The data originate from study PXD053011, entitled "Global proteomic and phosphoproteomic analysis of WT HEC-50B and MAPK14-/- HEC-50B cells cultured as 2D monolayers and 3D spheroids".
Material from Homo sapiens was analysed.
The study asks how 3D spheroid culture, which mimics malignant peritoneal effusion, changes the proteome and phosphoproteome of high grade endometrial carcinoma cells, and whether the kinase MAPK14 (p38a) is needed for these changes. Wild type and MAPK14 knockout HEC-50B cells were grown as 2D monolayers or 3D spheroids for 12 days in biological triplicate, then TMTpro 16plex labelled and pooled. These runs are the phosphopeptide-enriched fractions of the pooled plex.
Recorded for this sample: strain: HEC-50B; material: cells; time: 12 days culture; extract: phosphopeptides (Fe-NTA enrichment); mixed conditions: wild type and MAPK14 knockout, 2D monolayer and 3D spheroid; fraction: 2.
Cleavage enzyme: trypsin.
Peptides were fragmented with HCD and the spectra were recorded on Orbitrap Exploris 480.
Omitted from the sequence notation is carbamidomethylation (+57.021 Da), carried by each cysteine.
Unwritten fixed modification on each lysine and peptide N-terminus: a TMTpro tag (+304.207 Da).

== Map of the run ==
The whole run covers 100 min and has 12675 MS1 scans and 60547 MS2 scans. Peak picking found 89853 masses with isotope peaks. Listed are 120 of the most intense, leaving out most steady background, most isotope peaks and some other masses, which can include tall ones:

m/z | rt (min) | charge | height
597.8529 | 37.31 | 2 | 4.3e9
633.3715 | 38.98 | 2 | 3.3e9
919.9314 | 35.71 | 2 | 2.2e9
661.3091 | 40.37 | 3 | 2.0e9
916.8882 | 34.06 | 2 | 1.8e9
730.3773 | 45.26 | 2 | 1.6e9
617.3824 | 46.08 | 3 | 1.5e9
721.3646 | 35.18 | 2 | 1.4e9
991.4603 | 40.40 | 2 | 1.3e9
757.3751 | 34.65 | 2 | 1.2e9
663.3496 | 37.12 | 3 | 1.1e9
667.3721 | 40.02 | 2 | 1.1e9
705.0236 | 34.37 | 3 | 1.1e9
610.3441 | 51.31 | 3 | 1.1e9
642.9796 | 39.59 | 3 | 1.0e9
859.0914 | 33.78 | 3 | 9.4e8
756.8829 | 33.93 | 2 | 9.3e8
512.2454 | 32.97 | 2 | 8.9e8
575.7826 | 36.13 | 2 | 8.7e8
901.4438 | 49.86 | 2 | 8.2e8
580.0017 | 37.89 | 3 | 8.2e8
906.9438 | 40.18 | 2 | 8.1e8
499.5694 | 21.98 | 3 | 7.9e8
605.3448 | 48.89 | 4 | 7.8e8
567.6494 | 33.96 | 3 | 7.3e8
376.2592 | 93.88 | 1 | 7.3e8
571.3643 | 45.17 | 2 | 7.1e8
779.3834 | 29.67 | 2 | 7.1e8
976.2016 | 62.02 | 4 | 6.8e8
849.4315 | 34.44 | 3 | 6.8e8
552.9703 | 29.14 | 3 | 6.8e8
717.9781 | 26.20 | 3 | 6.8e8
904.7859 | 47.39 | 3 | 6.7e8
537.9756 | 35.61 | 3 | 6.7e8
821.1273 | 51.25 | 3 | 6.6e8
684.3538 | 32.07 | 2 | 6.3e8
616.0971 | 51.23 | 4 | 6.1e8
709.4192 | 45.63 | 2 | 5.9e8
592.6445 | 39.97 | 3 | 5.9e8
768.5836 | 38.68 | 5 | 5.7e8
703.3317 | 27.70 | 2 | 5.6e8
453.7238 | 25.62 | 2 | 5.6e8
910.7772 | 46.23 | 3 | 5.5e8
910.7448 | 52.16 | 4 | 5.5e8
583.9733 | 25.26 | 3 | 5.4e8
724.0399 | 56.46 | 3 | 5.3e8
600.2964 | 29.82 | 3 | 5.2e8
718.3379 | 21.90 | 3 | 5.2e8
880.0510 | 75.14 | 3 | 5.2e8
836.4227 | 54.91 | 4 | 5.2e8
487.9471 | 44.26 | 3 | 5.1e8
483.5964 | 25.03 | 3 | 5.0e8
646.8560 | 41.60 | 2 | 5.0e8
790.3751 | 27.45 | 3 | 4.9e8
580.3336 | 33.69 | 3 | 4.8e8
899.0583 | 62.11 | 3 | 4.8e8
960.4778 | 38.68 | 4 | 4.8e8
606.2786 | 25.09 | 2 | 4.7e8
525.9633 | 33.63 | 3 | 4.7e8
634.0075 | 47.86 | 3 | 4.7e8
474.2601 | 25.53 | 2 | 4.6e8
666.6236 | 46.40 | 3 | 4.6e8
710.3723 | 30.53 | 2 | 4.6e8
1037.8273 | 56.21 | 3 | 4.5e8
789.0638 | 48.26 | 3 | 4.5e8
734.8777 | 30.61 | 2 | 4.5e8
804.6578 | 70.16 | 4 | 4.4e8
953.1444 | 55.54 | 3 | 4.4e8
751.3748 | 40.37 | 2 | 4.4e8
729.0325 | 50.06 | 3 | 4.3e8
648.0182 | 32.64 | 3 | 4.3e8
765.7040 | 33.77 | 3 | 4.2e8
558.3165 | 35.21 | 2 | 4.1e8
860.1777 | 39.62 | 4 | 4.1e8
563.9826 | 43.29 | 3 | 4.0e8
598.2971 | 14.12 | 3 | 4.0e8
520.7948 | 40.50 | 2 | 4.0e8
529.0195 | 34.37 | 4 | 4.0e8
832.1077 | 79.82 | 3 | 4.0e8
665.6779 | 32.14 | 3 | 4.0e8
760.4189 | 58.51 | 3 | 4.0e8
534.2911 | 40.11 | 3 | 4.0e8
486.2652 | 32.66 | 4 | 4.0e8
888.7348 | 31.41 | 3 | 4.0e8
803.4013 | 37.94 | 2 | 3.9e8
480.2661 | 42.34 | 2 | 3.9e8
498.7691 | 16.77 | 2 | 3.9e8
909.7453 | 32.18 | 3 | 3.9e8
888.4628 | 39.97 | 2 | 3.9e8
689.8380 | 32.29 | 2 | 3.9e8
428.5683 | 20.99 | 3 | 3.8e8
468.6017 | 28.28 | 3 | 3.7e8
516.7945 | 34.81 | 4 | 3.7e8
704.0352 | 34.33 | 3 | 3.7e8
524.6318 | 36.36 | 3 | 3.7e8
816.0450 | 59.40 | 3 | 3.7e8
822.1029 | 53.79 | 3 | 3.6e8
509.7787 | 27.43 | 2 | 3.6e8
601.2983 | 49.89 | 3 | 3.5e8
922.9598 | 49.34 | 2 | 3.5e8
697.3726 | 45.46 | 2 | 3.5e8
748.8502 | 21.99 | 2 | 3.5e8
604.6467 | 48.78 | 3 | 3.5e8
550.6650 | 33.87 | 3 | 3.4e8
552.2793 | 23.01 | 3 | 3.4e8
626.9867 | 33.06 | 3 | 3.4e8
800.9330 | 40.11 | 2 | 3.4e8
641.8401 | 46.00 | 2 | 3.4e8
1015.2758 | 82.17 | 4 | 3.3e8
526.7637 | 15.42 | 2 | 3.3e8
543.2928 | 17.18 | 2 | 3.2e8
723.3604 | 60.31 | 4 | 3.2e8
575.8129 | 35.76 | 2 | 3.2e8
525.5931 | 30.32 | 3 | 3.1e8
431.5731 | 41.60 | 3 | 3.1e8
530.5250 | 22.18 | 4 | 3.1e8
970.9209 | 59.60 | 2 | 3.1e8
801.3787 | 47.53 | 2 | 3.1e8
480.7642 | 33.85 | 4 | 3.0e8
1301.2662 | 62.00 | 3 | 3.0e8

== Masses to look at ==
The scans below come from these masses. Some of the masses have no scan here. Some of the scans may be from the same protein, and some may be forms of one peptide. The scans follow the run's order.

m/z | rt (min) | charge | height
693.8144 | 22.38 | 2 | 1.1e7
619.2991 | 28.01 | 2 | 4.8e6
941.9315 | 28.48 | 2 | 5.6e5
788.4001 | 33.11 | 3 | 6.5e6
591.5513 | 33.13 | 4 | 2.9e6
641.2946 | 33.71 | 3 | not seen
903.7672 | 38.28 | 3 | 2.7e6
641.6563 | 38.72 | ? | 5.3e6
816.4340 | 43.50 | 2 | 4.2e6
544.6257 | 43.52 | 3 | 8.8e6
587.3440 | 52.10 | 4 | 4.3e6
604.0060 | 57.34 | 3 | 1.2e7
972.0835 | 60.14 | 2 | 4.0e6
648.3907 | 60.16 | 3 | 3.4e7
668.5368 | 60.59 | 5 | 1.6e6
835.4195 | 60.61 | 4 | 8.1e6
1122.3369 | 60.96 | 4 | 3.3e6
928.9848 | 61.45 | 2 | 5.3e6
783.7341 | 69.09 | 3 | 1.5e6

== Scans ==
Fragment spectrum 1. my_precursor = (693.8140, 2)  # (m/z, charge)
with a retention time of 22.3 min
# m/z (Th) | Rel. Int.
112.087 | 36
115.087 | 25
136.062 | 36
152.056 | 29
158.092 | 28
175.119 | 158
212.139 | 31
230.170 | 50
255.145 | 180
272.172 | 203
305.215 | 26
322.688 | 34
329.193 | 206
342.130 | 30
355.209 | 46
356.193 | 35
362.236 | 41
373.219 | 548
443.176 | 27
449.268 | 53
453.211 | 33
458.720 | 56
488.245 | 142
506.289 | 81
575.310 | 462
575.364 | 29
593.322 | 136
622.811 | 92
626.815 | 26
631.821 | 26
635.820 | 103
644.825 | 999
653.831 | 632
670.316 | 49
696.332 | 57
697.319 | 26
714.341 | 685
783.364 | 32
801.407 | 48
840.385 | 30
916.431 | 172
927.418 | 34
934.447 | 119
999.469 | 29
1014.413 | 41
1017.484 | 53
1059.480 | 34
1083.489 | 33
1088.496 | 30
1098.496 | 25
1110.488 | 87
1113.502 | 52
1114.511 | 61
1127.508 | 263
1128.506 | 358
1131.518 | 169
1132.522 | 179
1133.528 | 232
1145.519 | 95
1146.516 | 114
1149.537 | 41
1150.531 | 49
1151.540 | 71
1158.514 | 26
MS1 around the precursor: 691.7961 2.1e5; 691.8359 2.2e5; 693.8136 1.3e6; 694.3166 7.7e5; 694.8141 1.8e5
Peak labels: y1 +R 175.119, y2 +P 272.172, y3 +T 373.219, y4 +D 488.245, y6 +PE 714.341, b1 +G 362.236, b2 +S 449.268, b3 +G 506.289, b7 1014.413, y1-NH3 158.092, y2-NH3 255.145, y3-H2O 355.209, y3-NH3 356.193, y6-H2O 696.332, y6-NH3 697.319, y7-H3PO4 783.364, y8-H3PO4 840.385, y9-H3PO4 927.418, b4-H3PO4 575.310, b6-H3PO4 801.407, b7-H3PO4 916.431, b8-H3PO4 1017.484, p-H3PO4(2+) 644.825, int. PED 342.130, int. PEDT 443.176, immonium R-NH3 112.087, tag ion 305.215
Candidates, best first:
- GSGS[Phospho]PEDTPR, 99%
From: Dedicator of cytokinesis protein 6 (DOCK6, Q96HP0)

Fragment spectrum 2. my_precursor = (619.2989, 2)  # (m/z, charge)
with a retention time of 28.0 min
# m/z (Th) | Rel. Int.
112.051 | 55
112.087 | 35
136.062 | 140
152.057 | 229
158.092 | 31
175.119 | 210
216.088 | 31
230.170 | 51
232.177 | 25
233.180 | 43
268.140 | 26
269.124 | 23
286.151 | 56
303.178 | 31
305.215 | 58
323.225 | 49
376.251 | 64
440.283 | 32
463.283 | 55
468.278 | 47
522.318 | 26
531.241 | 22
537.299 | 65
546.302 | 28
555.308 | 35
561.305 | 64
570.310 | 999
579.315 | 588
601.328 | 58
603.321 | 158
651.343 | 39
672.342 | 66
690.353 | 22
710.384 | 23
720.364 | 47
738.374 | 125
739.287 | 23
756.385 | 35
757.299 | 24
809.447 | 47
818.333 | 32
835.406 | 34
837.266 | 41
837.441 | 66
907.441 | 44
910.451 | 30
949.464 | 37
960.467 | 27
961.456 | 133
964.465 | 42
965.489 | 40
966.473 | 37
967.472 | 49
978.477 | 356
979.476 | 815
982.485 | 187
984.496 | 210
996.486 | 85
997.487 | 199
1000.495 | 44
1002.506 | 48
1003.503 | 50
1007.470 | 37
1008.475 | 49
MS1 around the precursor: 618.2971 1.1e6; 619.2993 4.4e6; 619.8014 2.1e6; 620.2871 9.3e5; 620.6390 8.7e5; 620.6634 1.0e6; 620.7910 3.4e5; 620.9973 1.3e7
Peak labels: y1 +R 175.119, y2 +Q 303.178, y5 +GSV 546.302, y6 +G 603.321, b1 +Y 468.278, y1-NH3 158.092, y2-NH3 286.151, y7-H3PO4 672.342, b2-H3PO4 537.299, b4-H3PO4 651.343, b5-H3PO4 738.374, b5-H2O 818.333, b6-H3PO4 837.441, a1 440.283, p-H3PO4(2+) 570.310, immonium R-NH3 112.087, tag ion 305.215
Candidates, best first:
- YS[Phospho]GGSVQR, 85%
From: Protein FAM53B (FAM53B, Q14153)

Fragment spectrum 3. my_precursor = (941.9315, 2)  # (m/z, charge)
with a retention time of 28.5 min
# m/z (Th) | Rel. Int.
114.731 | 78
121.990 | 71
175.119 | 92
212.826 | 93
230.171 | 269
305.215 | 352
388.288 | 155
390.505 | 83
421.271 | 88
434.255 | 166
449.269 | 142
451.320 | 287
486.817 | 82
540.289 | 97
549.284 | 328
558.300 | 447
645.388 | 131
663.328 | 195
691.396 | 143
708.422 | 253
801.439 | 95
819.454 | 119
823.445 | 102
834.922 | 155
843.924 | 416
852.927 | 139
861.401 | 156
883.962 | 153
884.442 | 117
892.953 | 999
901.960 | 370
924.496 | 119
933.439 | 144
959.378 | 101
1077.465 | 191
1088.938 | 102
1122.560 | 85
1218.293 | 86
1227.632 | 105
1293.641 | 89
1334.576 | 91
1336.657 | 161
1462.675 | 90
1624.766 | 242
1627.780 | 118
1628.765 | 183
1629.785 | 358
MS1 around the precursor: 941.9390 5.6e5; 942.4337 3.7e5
Peak labels: y1 +K 451.320, y3 +QE 708.422, y4 +D 823.445, y5 +T 924.496, y8 +NT[Phospho]D 1334.576, b1 +E 434.255, b2 +D 549.284, b3 +N 663.328, b5 +T[Phospho]D 959.378, y3-NH3 691.396, y7-H3PO4 1122.560, b5-H3PO4 861.401, b7-H3PO4 1077.465, p-H3PO4(2+) 892.953, tag ion 305.215
Candidates, best first:
- EDNT[Phospho]DTDQEK, 98%
From: Kinesin-like protein KIF21A (KIF21A, Q7Z4S6)

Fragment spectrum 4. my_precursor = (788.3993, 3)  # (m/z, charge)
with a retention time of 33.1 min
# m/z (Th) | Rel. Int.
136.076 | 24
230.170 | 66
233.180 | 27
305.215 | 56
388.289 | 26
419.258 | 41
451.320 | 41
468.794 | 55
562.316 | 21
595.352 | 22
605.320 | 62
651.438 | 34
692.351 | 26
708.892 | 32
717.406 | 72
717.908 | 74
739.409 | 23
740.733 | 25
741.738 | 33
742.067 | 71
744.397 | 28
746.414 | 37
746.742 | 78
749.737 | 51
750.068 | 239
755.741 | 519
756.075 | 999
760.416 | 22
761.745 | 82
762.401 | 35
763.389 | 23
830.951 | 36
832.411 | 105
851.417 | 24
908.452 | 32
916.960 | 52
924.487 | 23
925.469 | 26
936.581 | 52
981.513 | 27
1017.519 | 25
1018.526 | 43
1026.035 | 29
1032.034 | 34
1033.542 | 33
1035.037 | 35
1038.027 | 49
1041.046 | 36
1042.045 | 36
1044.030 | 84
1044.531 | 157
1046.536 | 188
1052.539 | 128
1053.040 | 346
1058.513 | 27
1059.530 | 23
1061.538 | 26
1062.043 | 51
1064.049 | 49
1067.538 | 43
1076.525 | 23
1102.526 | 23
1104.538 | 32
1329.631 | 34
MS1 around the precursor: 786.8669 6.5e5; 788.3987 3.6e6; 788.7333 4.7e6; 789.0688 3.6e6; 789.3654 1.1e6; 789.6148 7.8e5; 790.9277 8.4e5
Peak labels: y1 +K 451.320, y3 +SL 651.438, y5 +RE 936.581, y5(2+) 468.794, y9(2+) 717.406, b1 +N 419.258, b3 +GE 605.320, b4 +S 692.351, b5 +A 763.389, y7-H2O(2+) 595.352, y9-NH3(2+) 708.892, y12-H3PO4(2+) 830.951, b6-H3PO4 832.411, b8-H3PO4 1058.513, b10-H3PO4 1329.631, b13-H3PO4(2+) 851.417, p-H3PO4(3+) 755.741, tag ion 305.215, y9(2+)+i 717.908, p-H3PO4(3+)+i 756.075
Candidates, best first:
- NGESAS[Phospho]PERDRESLK, 99%
From: Mediator of DNA damage checkpoint protein 1 (MDC1, Q14676)

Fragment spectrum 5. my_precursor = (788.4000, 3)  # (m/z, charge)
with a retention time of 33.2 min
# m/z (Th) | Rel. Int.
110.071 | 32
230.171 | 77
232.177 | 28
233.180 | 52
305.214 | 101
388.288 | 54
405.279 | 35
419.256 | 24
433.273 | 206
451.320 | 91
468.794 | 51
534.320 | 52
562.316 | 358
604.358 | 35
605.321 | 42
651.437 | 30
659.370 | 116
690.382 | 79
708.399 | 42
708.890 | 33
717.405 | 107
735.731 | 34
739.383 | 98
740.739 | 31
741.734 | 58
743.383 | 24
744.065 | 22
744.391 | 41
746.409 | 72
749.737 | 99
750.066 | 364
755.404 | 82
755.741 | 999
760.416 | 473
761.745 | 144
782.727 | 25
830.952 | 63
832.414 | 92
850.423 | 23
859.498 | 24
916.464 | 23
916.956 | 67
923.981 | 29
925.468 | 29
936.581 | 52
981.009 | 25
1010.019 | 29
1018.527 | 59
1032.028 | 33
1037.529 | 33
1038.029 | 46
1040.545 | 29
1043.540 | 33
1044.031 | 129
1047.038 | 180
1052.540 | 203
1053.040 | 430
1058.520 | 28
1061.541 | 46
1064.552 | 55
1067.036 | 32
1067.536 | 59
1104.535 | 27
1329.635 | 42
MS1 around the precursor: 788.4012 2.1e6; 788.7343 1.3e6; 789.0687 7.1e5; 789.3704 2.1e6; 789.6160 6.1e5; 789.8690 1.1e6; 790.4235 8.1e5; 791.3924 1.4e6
The same precursor as scan 4 and at about the same time. A modification may sit on another residue here, which would move the fragments between the two sites. Shared peaks include that scan's b1, b3, y1, y3, y5, y5(2+) and y9(2+).
Peak labels: y1 +K 451.320, y3 +SL 651.437, y5 +RE 936.581, y5(2+) 468.794, y7(2+) +RD 604.358, y9(2+) +PE 717.405, b1 +N 419.256, b3 +GE 605.321, y9-H2O(2+) 708.399, y9-NH3(2+) 708.890, y12-H3PO4(2+) 830.952, y14-H3PO4(2+) 923.981, b6-H3PO4 832.414, b10-H3PO4 1329.635, p-H3PO4(3+) 755.741, p-NH3(3+) 782.727, tag ion 305.214
Candidates, best first:
- NGES[Phospho]ASPERDRESLK, 60%
- NGESAS[Phospho]PERDRESLK, 40%
From: Mediator of DNA damage checkpoint protein 1 (MDC1, Q14676)

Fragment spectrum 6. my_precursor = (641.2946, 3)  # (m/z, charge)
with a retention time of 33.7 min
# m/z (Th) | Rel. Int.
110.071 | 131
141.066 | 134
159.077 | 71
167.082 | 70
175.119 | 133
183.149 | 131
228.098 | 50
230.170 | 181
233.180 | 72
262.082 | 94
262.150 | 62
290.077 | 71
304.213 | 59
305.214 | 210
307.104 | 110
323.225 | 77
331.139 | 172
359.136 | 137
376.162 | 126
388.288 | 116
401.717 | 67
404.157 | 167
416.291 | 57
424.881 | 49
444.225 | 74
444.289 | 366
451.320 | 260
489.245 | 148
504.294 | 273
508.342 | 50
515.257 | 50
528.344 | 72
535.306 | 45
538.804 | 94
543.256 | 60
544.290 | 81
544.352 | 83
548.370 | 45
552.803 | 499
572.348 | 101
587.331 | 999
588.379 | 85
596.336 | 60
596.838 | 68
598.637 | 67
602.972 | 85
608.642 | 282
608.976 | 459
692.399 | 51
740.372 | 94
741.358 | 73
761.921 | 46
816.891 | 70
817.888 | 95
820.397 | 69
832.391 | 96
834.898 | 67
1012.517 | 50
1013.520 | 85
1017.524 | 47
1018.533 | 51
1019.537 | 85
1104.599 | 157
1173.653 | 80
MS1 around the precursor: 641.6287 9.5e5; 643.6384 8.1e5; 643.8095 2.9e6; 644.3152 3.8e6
Peak labels: -
Candidates, best first: unassigned

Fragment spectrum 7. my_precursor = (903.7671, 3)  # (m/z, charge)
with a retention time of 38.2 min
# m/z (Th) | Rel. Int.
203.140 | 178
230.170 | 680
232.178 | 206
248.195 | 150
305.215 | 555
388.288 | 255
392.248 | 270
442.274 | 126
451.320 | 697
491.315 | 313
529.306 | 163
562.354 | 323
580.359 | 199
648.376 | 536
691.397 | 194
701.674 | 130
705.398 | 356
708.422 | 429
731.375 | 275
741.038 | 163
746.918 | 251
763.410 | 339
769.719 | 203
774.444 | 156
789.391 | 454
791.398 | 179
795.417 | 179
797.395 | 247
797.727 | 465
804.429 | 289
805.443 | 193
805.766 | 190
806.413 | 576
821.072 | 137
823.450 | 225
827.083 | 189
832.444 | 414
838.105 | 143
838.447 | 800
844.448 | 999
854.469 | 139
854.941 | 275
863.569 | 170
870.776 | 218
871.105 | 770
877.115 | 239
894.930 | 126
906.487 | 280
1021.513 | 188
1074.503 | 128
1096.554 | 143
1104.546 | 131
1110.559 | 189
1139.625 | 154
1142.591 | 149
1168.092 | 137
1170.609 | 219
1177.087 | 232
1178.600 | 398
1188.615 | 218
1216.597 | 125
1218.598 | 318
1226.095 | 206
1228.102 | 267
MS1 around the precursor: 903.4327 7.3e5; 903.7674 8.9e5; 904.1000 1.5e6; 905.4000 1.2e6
Against scan 3, this peptide measures about 826.43 Da heavier. The peaks in common include scan 3's y1, y3 and y4.
Peak labels: y1 +K 451.320, y2 +E 580.359, y3 +Q 708.422, y4 +D 823.450, b1 +S 392.248, b2 +V 491.315, b3 +A 562.354, b7(2+) 648.376, b8(2+) +N 705.398, y3-NH3 691.397, y4-H2O 805.443, y5-H3PO4 906.487, y6-H3PO4 1021.513, b9-H3PO4(2+) 746.918, b10-H3PO4(2+) 804.429, b11-H3PO4(2+) 894.930, p-H3PO4(3+) 871.105, tag ion 305.215
Candidates, best first:
- SVAGKEDNT[Phospho]DT[Phospho]DQEK, 99%
From: Kinesin-like protein KIF21A (KIF21A, Q7Z4S6)

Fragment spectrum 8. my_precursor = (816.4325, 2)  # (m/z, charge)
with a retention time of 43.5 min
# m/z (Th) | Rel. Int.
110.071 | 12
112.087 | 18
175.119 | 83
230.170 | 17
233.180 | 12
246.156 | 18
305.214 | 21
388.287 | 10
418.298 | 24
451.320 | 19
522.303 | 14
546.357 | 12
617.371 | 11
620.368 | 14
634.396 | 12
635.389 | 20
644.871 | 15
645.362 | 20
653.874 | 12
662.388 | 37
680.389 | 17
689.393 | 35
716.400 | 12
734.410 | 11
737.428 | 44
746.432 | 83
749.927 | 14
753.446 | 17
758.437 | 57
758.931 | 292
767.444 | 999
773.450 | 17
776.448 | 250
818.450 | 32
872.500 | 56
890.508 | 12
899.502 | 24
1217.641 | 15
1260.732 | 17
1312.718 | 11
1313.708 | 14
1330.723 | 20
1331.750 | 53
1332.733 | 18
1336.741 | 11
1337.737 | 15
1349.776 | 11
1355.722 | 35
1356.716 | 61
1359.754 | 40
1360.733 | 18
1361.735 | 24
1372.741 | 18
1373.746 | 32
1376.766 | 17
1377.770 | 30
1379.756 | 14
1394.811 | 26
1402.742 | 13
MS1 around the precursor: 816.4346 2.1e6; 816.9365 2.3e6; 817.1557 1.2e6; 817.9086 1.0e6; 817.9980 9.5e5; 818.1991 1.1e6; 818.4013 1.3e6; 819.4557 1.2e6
Peak labels: y1 +R 175.119, y2 +A 246.156, y4 +YL 522.303, y5 +L 635.389, b4 662.388, y8-H3PO4 872.500, b4-NH3 645.362, b7-H3PO4 899.502, b10-H3PO4(2+) 644.871, b11-H3PO4(2+) 680.389, a4 634.396, p-H3PO4(2+) 767.444, immonium R-NH3 112.087, tag ion 305.214
Candidates, best first:
- GSGRPAS[Phospho]LYLAR, 90%
From: Dedicator of cytokinesis protein 6 (DOCK6, Q96HP0)

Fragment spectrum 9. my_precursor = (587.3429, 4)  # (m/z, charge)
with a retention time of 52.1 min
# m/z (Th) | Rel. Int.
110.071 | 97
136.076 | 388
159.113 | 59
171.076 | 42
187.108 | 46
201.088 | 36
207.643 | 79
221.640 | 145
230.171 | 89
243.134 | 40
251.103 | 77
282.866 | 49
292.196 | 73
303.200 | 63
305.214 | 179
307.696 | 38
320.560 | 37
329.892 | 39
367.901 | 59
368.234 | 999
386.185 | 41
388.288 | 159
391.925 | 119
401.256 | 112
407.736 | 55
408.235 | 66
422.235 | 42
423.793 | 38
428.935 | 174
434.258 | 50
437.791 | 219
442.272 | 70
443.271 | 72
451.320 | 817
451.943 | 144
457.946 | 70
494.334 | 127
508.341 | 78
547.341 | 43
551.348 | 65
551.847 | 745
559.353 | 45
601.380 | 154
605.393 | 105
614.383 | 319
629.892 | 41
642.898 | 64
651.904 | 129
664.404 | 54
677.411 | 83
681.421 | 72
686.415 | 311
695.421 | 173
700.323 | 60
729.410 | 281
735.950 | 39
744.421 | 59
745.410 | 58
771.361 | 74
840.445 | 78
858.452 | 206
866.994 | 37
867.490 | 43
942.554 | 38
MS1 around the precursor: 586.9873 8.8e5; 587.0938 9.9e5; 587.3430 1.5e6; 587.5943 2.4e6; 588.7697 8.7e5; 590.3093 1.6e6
Peak labels: y1 +K 451.320, y2 +Y 614.383, y2(2+) 307.696, y3 +D 729.410, y4 +E 858.452, b1 +H 442.272, b1(2+) 221.640, b2(2+) +K 437.791, b2(3+) 292.196, b3(2+) +L 494.334, b3(3+) 329.892, b4(2+) +D 551.847, b4(3+) 368.234, b5(2+) +V 601.380, b5(3+) 401.256, b6(2+) +T 651.904, b7(2+) +S 695.421, b10(2+) +VED 866.994, y4-H2O 840.445, b6-H2O(2+) 642.898, b7-H2O(2+) 686.415, b8-H2O(2+) 735.950, int. SV-CO 159.113, int. SV 187.108, immonium H 110.071, immonium Y 136.076, tag ion 305.214, b10(2+)+i 867.490
Candidates, best first:
- HKLDVTSVEDYK, 99%
From: T-complex protein 1 subunit epsilon (CCT5, P48643)

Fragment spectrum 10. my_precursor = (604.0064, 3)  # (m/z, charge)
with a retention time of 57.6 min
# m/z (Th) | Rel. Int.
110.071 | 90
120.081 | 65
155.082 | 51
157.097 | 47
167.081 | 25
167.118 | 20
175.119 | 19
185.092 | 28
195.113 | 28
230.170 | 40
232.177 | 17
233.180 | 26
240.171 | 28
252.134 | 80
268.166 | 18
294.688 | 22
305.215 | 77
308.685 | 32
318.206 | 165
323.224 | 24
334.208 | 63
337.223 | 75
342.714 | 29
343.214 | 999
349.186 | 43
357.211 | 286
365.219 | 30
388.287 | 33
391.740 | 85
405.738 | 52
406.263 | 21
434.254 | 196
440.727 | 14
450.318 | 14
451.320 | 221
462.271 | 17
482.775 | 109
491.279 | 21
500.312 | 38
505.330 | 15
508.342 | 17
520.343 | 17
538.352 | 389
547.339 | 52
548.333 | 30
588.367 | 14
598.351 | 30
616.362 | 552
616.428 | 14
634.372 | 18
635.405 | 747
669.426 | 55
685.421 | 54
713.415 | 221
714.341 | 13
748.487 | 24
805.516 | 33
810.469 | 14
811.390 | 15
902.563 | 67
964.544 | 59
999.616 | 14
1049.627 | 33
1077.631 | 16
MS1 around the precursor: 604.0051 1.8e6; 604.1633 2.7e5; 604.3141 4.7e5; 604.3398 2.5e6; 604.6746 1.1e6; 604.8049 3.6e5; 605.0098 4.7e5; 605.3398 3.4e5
Peak labels: y1 +K 451.320, y2 +S 538.352, y3 +P 635.405, y3(2+) 318.206, y4 +L 748.487, y5 +G 805.516, y6 +P 902.563, y7 +P 999.616, y7(2+) 500.312, b1 +E 434.254, b2 +L 547.339, b3 +S[Phospho] 714.341, b4 +P 811.390, y2-H2O 520.343, b3-H3PO4 616.362, b4-H3PO4 713.415, b5-H3PO4 810.469, b7-H3PO4 964.544, b8-H3PO4 1077.631, a1 406.263, int. PG 155.082, int. PS-CO 157.097, int. PS-H2O 167.081, int. PP-CO 167.118, int. PS 185.092, int. PP 195.113, int. PPG 252.134, int. PGL 268.166, int. PPPG 349.186, int. PPGL 365.219, int. PPPGL 462.271, tag ion 305.215
Candidates, best first:
- ELS[Phospho]PPPGLPSK, 99%
From: Kinesin-like protein KIF21A (KIF21A, Q7Z4S6)

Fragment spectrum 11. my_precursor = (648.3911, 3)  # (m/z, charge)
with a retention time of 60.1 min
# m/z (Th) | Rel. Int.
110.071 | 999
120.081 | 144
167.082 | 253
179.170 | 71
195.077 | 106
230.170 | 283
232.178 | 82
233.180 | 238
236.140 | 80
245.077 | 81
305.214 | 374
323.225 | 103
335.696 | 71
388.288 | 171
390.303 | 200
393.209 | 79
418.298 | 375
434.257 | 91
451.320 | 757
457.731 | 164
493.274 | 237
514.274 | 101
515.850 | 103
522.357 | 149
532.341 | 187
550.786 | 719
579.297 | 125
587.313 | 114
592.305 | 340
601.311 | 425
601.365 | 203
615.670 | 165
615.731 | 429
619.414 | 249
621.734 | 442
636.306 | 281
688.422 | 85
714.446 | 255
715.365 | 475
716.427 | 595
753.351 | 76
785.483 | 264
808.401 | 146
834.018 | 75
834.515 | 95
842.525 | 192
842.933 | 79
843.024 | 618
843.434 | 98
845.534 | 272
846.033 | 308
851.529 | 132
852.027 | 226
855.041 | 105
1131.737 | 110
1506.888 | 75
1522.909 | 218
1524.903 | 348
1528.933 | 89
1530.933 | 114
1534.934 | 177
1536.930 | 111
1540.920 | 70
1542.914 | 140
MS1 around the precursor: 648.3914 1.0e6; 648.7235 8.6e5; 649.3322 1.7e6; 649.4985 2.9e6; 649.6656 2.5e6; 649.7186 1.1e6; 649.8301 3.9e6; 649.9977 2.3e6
Peak labels: y1 +K 451.320, y3(2+) +FK 515.850, y4 +T 1131.737, b1 +I 418.298, b2 +N 532.341, b3-H3PO4 601.365, b4-H3PO4 714.446, a1 390.303, p-H3PO4(3+) 615.731, immonium F 120.081, tag ion 305.214
Candidates, best first:
- INS[Phospho]LTFKK, 99%
From: Dedicator of cytokinesis protein 6 (DOCK6, Q96HP0)

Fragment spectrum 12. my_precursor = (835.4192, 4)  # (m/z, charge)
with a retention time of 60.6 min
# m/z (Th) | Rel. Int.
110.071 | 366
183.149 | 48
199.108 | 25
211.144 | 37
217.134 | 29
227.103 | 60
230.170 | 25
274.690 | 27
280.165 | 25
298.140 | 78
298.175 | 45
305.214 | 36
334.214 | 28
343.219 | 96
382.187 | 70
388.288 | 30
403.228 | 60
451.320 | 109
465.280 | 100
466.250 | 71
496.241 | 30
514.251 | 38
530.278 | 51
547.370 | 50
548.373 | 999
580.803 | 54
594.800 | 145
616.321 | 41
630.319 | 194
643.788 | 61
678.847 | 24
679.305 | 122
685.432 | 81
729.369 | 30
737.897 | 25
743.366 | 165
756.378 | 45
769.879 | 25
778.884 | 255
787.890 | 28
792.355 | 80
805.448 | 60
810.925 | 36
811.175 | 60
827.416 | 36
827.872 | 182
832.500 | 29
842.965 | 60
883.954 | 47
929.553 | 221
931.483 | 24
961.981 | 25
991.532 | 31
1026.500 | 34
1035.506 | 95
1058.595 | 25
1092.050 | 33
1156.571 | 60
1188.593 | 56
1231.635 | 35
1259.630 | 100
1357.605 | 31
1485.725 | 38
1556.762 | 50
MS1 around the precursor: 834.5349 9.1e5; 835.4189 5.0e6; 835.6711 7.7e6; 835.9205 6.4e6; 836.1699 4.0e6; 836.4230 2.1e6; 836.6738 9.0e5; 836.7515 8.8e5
Peak labels: y1 +K 451.320, y2 +P 548.373, y2(2+) 274.690, y3 +H 685.432, y3(2+) 343.219, y4 +F 832.500, y5 +P 929.553, y5(2+) 465.280, y6 +E 1058.595, y10(2+) 737.897, y12(2+) +PL 842.965, y15(2+) +PEA 991.532, b4 805.448, b4(2+) 403.228, b8(2+) 643.788, b9 +A 1357.605, b9(2+) 679.305, b11(2+) +PE 792.355, b12(2+) +A 827.872, b6-H3PO4 931.483, b6-H3PO4(2+) 466.250, b7-H3PO4(2+) 530.278, b8-H3PO4 1188.593, b8-H3PO4(2+) 594.800, b9-H3PO4 1259.630, b9-H3PO4(2+) 630.319, b10-H3PO4(2+) 678.847, b11-H3PO4 1485.725, b11-H3PO4(2+) 743.366, b12-H3PO4 1556.762, b12-H3PO4(2+) 778.884, b13-H3PO4(2+) 827.416, b14-H3PO4(2+) 883.954, b17-H3PO4(2+) 1035.506, b18-H3PO4(2+) 1092.050, b19-H3PO4(2+) 1156.571, p-H3PO4(4+) 810.925, int. PL-CO 183.149, int. PE-CO 199.108, int. PL 211.144, int. PE 227.103, int. PLS-H2O 280.165, int. EAP 298.140, int. PLS 298.175, int. PFH 382.187, int. PLSSE 514.251, immonium H 110.071, tag ion 305.214, p-H3PO4(4+)+i 811.175
Candidates, best first:
- TRQDGS[Phospho]QEAPEAPLSSELEPFHPK, 99%
From: Mediator of DNA damage checkpoint protein 1 (MDC1, Q14676)

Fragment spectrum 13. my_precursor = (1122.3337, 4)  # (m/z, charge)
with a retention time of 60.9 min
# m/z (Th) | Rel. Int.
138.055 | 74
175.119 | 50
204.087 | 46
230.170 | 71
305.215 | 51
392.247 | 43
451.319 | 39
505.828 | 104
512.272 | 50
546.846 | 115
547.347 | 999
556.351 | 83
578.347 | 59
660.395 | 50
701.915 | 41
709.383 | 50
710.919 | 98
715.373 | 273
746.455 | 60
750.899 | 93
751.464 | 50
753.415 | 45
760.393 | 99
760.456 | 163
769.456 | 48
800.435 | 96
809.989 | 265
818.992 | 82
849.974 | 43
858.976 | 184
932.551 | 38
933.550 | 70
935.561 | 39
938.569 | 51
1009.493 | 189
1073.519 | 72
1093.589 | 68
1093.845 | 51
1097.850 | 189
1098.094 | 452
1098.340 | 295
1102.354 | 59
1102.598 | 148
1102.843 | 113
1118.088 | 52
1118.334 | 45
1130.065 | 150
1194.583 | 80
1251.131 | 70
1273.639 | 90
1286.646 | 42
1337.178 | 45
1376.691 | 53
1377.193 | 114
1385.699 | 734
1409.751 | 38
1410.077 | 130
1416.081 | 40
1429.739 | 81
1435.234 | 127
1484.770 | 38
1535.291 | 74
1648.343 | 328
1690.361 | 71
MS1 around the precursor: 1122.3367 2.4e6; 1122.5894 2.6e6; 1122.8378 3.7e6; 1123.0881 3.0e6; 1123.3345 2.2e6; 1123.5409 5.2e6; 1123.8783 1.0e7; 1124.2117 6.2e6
Peak labels: y1 +R 175.119, y7 760.393, y12 1273.639, y13 +R 1429.739, y13(2+) 715.373, y19(2+) 1009.493, y20(2+) +Q 1073.519, y21(2+) +L 1130.065, y22(2+) +E 1194.583, y23(2+) +L 1251.131, y24(2+) +A 1286.646, y25(2+) +T 1337.178, y26(2+) +P 1385.699, y27(2+) +V 1435.234, y28(2+) +V 1484.770, y29(2+) +T 1535.291, y31(2+) +PE 1648.343, b1 +S 392.247, b3 +SV 578.347, b4(2+) +K 505.828, b7(2+) +T[Phospho]PE 709.383, b10(2+) +TVV 858.976, y26-H2O(2+) 1376.691, y26-NH3(2+) 1377.193, b5-H3PO4(2+) 547.347, b7-H3PO4(2+) 660.395, b8-H3PO4(2+) 710.919, b8-H2O(2+) 750.899, b9-H3PO4(2+) 760.456, b9-H2O(2+) 800.435, b10-H3PO4(2+) 809.989, b10-H2O(2+) 849.974, p-H3PO4(4+) 1097.850, p-NH3(4+) 1118.088, int. PTALE 512.272, tag ion 305.215, p-H3PO4(4+)+i 1098.094, p-H3PO4(4+)+2i 1098.340, p-NH3(4+)+i 1118.334
Candidates, best first:
- SSVKT[Phospho]PETVVPTALELQPSTSTDRPVTSEPTSQATR, 99%
From: Mediator of DNA damage checkpoint protein 1 (MDC1, Q14676)

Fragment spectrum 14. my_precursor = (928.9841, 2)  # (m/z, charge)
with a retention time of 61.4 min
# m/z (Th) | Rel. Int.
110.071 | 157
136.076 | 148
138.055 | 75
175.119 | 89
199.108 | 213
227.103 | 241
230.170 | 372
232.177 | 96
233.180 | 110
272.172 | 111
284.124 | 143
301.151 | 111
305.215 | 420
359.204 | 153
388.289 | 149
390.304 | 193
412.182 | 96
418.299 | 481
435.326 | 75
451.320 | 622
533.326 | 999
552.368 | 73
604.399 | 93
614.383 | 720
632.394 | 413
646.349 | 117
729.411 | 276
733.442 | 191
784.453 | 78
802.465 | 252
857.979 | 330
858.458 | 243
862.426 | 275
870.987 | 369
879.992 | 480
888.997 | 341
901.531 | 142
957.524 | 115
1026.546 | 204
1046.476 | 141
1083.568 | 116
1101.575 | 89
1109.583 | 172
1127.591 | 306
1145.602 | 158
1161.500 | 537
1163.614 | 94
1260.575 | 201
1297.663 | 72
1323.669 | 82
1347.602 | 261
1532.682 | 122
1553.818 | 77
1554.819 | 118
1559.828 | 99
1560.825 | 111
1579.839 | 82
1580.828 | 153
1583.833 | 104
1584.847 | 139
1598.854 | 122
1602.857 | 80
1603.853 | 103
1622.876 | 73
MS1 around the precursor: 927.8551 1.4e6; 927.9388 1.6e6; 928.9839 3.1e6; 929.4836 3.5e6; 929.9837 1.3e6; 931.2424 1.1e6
Relative to scan 9, this peptide measures about 489.39 Da lighter. Recurring here: that scan's y1, y2, y3 and y4.
Peak labels: y1 +K 451.320, y2 +Y 614.383, y3 +D 729.411, y4 +E 858.458, y5 +V 957.524, b1 +L 418.299, b2 +D 533.326, b3 +V 632.394, b4 +T 733.442, y6-H3PO4 1026.546, y7-H3PO4 1127.591, b5-H3PO4 802.465, b6-H3PO4 901.531, b8-H3PO4 1145.602, a1 390.304, a3 604.399, p-H3PO4(2+) 879.992, immonium Y 136.076, tag ion 305.215
Candidates, best first:
- LDVTS[Phospho]VEDYK, 99%
From: T-complex protein 1 subunit epsilon (CCT5, P48643)

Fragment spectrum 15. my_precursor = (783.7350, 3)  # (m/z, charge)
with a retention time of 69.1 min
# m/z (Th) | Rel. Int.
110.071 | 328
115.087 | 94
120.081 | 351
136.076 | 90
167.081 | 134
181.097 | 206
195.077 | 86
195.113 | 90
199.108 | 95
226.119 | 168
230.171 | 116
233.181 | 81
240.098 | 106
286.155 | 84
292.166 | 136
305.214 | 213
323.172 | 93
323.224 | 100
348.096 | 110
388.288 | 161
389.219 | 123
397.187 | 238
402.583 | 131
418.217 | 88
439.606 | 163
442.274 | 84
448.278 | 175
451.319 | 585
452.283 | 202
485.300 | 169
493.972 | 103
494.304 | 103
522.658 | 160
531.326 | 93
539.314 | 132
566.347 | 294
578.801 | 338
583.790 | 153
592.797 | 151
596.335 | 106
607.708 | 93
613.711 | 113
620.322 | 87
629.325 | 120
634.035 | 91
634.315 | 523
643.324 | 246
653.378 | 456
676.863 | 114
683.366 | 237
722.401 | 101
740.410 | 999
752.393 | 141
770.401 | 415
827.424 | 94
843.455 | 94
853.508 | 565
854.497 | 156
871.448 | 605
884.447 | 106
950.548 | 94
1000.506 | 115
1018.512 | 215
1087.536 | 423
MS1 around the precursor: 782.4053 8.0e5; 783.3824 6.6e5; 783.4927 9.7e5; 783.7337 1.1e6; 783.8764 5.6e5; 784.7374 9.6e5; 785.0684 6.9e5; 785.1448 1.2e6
Peak labels: y1 +K 451.319, y2 +D 566.347, y3 +S 653.378, y4 +S 740.410, b1 +F 452.283, b2 +S 539.314, b3 +G 596.335, b4 +S 683.366, b5 +S 770.401, b6 +T 871.448, b7 +F 1018.512, y4-H2O 722.401, b5-H2O 752.393, b7-H2O 1000.506, b8-H3PO4 1087.536, a6 843.455, int. PT-H2O 181.097, int. PT 199.108, immonium F 120.081, tag ion 305.214
Candidates, best first:
- FSGSSTFS[Phospho]PTILSSDK, 95%
From: Kinesin-like protein KIF21A (KIF21A, Q7Z4S6)

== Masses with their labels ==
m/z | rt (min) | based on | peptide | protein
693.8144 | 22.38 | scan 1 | GSGS[Phospho]PEDTPR | DOCK6
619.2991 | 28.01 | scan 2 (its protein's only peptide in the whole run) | YS[Phospho]GGSVQR | FAM53B (rests on one peptide)
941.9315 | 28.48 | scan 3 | EDNT[Phospho]DTDQEK | KIF21A
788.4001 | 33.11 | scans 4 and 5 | NGESAS[Phospho]PERDRESLK | MDC1
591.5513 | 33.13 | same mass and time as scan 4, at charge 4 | NGESAS[Phospho]PERDRESLK | MDC1
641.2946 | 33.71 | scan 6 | no label | -
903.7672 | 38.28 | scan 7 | SVAGKEDNT[Phospho]DT[Phospho]DQEK | KIF21A
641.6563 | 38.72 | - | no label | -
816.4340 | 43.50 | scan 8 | GSGRPAS[Phospho]LYLAR | DOCK6
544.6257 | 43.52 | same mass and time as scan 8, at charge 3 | GSGRPAS[Phospho]LYLAR | DOCK6
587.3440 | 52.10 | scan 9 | HKLDVTSVEDYK | CCT5
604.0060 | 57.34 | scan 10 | ELS[Phospho]PPPGLPSK | KIF21A
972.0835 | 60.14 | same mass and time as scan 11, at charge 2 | INS[Phospho]LTFKK | DOCK6
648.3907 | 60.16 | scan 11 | INS[Phospho]LTFKK | DOCK6
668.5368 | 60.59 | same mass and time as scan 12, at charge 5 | TRQDGS[Phospho]QEAPEAPLSSELEPFHPK | MDC1
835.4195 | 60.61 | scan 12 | TRQDGS[Phospho]QEAPEAPLSSELEPFHPK | MDC1
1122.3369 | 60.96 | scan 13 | SSVKT[Phospho]PETVVPTALELQPSTSTDRPVTSEPTSQATR | MDC1
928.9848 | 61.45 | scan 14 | LDVTS[Phospho]VEDYK | CCT5
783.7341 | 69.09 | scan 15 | FSGSSTFS[Phospho]PTILSSDK | KIF21A

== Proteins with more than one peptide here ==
- Scans 1, 8 and 11: 3 peptides of Dedicator of cytokinesis protein 6 (DOCK6, Q96HP0). These scans cover residues 175-184, 866-877 and 1306-1313 of its 2047 residues.
- Scans 3, 7, 10 and 15: 4 peptides of Kinesin-like protein KIF21A (KIF21A, Q7Z4S6). These scans cover residues 517-532, 571-585 and 1210-1220 of its 1674 residues.
- Scans 4, 5, 12 and 13: 3 peptides of Mediator of DNA damage checkpoint protein 1 (MDC1, Q14676). These scans cover residues 877-891, 1081-1104 and 1194-1229 of its 2089 residues.
- Scans 9 and 14: 2 peptides of T-complex protein 1 subunit epsilon (CCT5, P48643). These scans cover residues 264-275 of its 541 residues.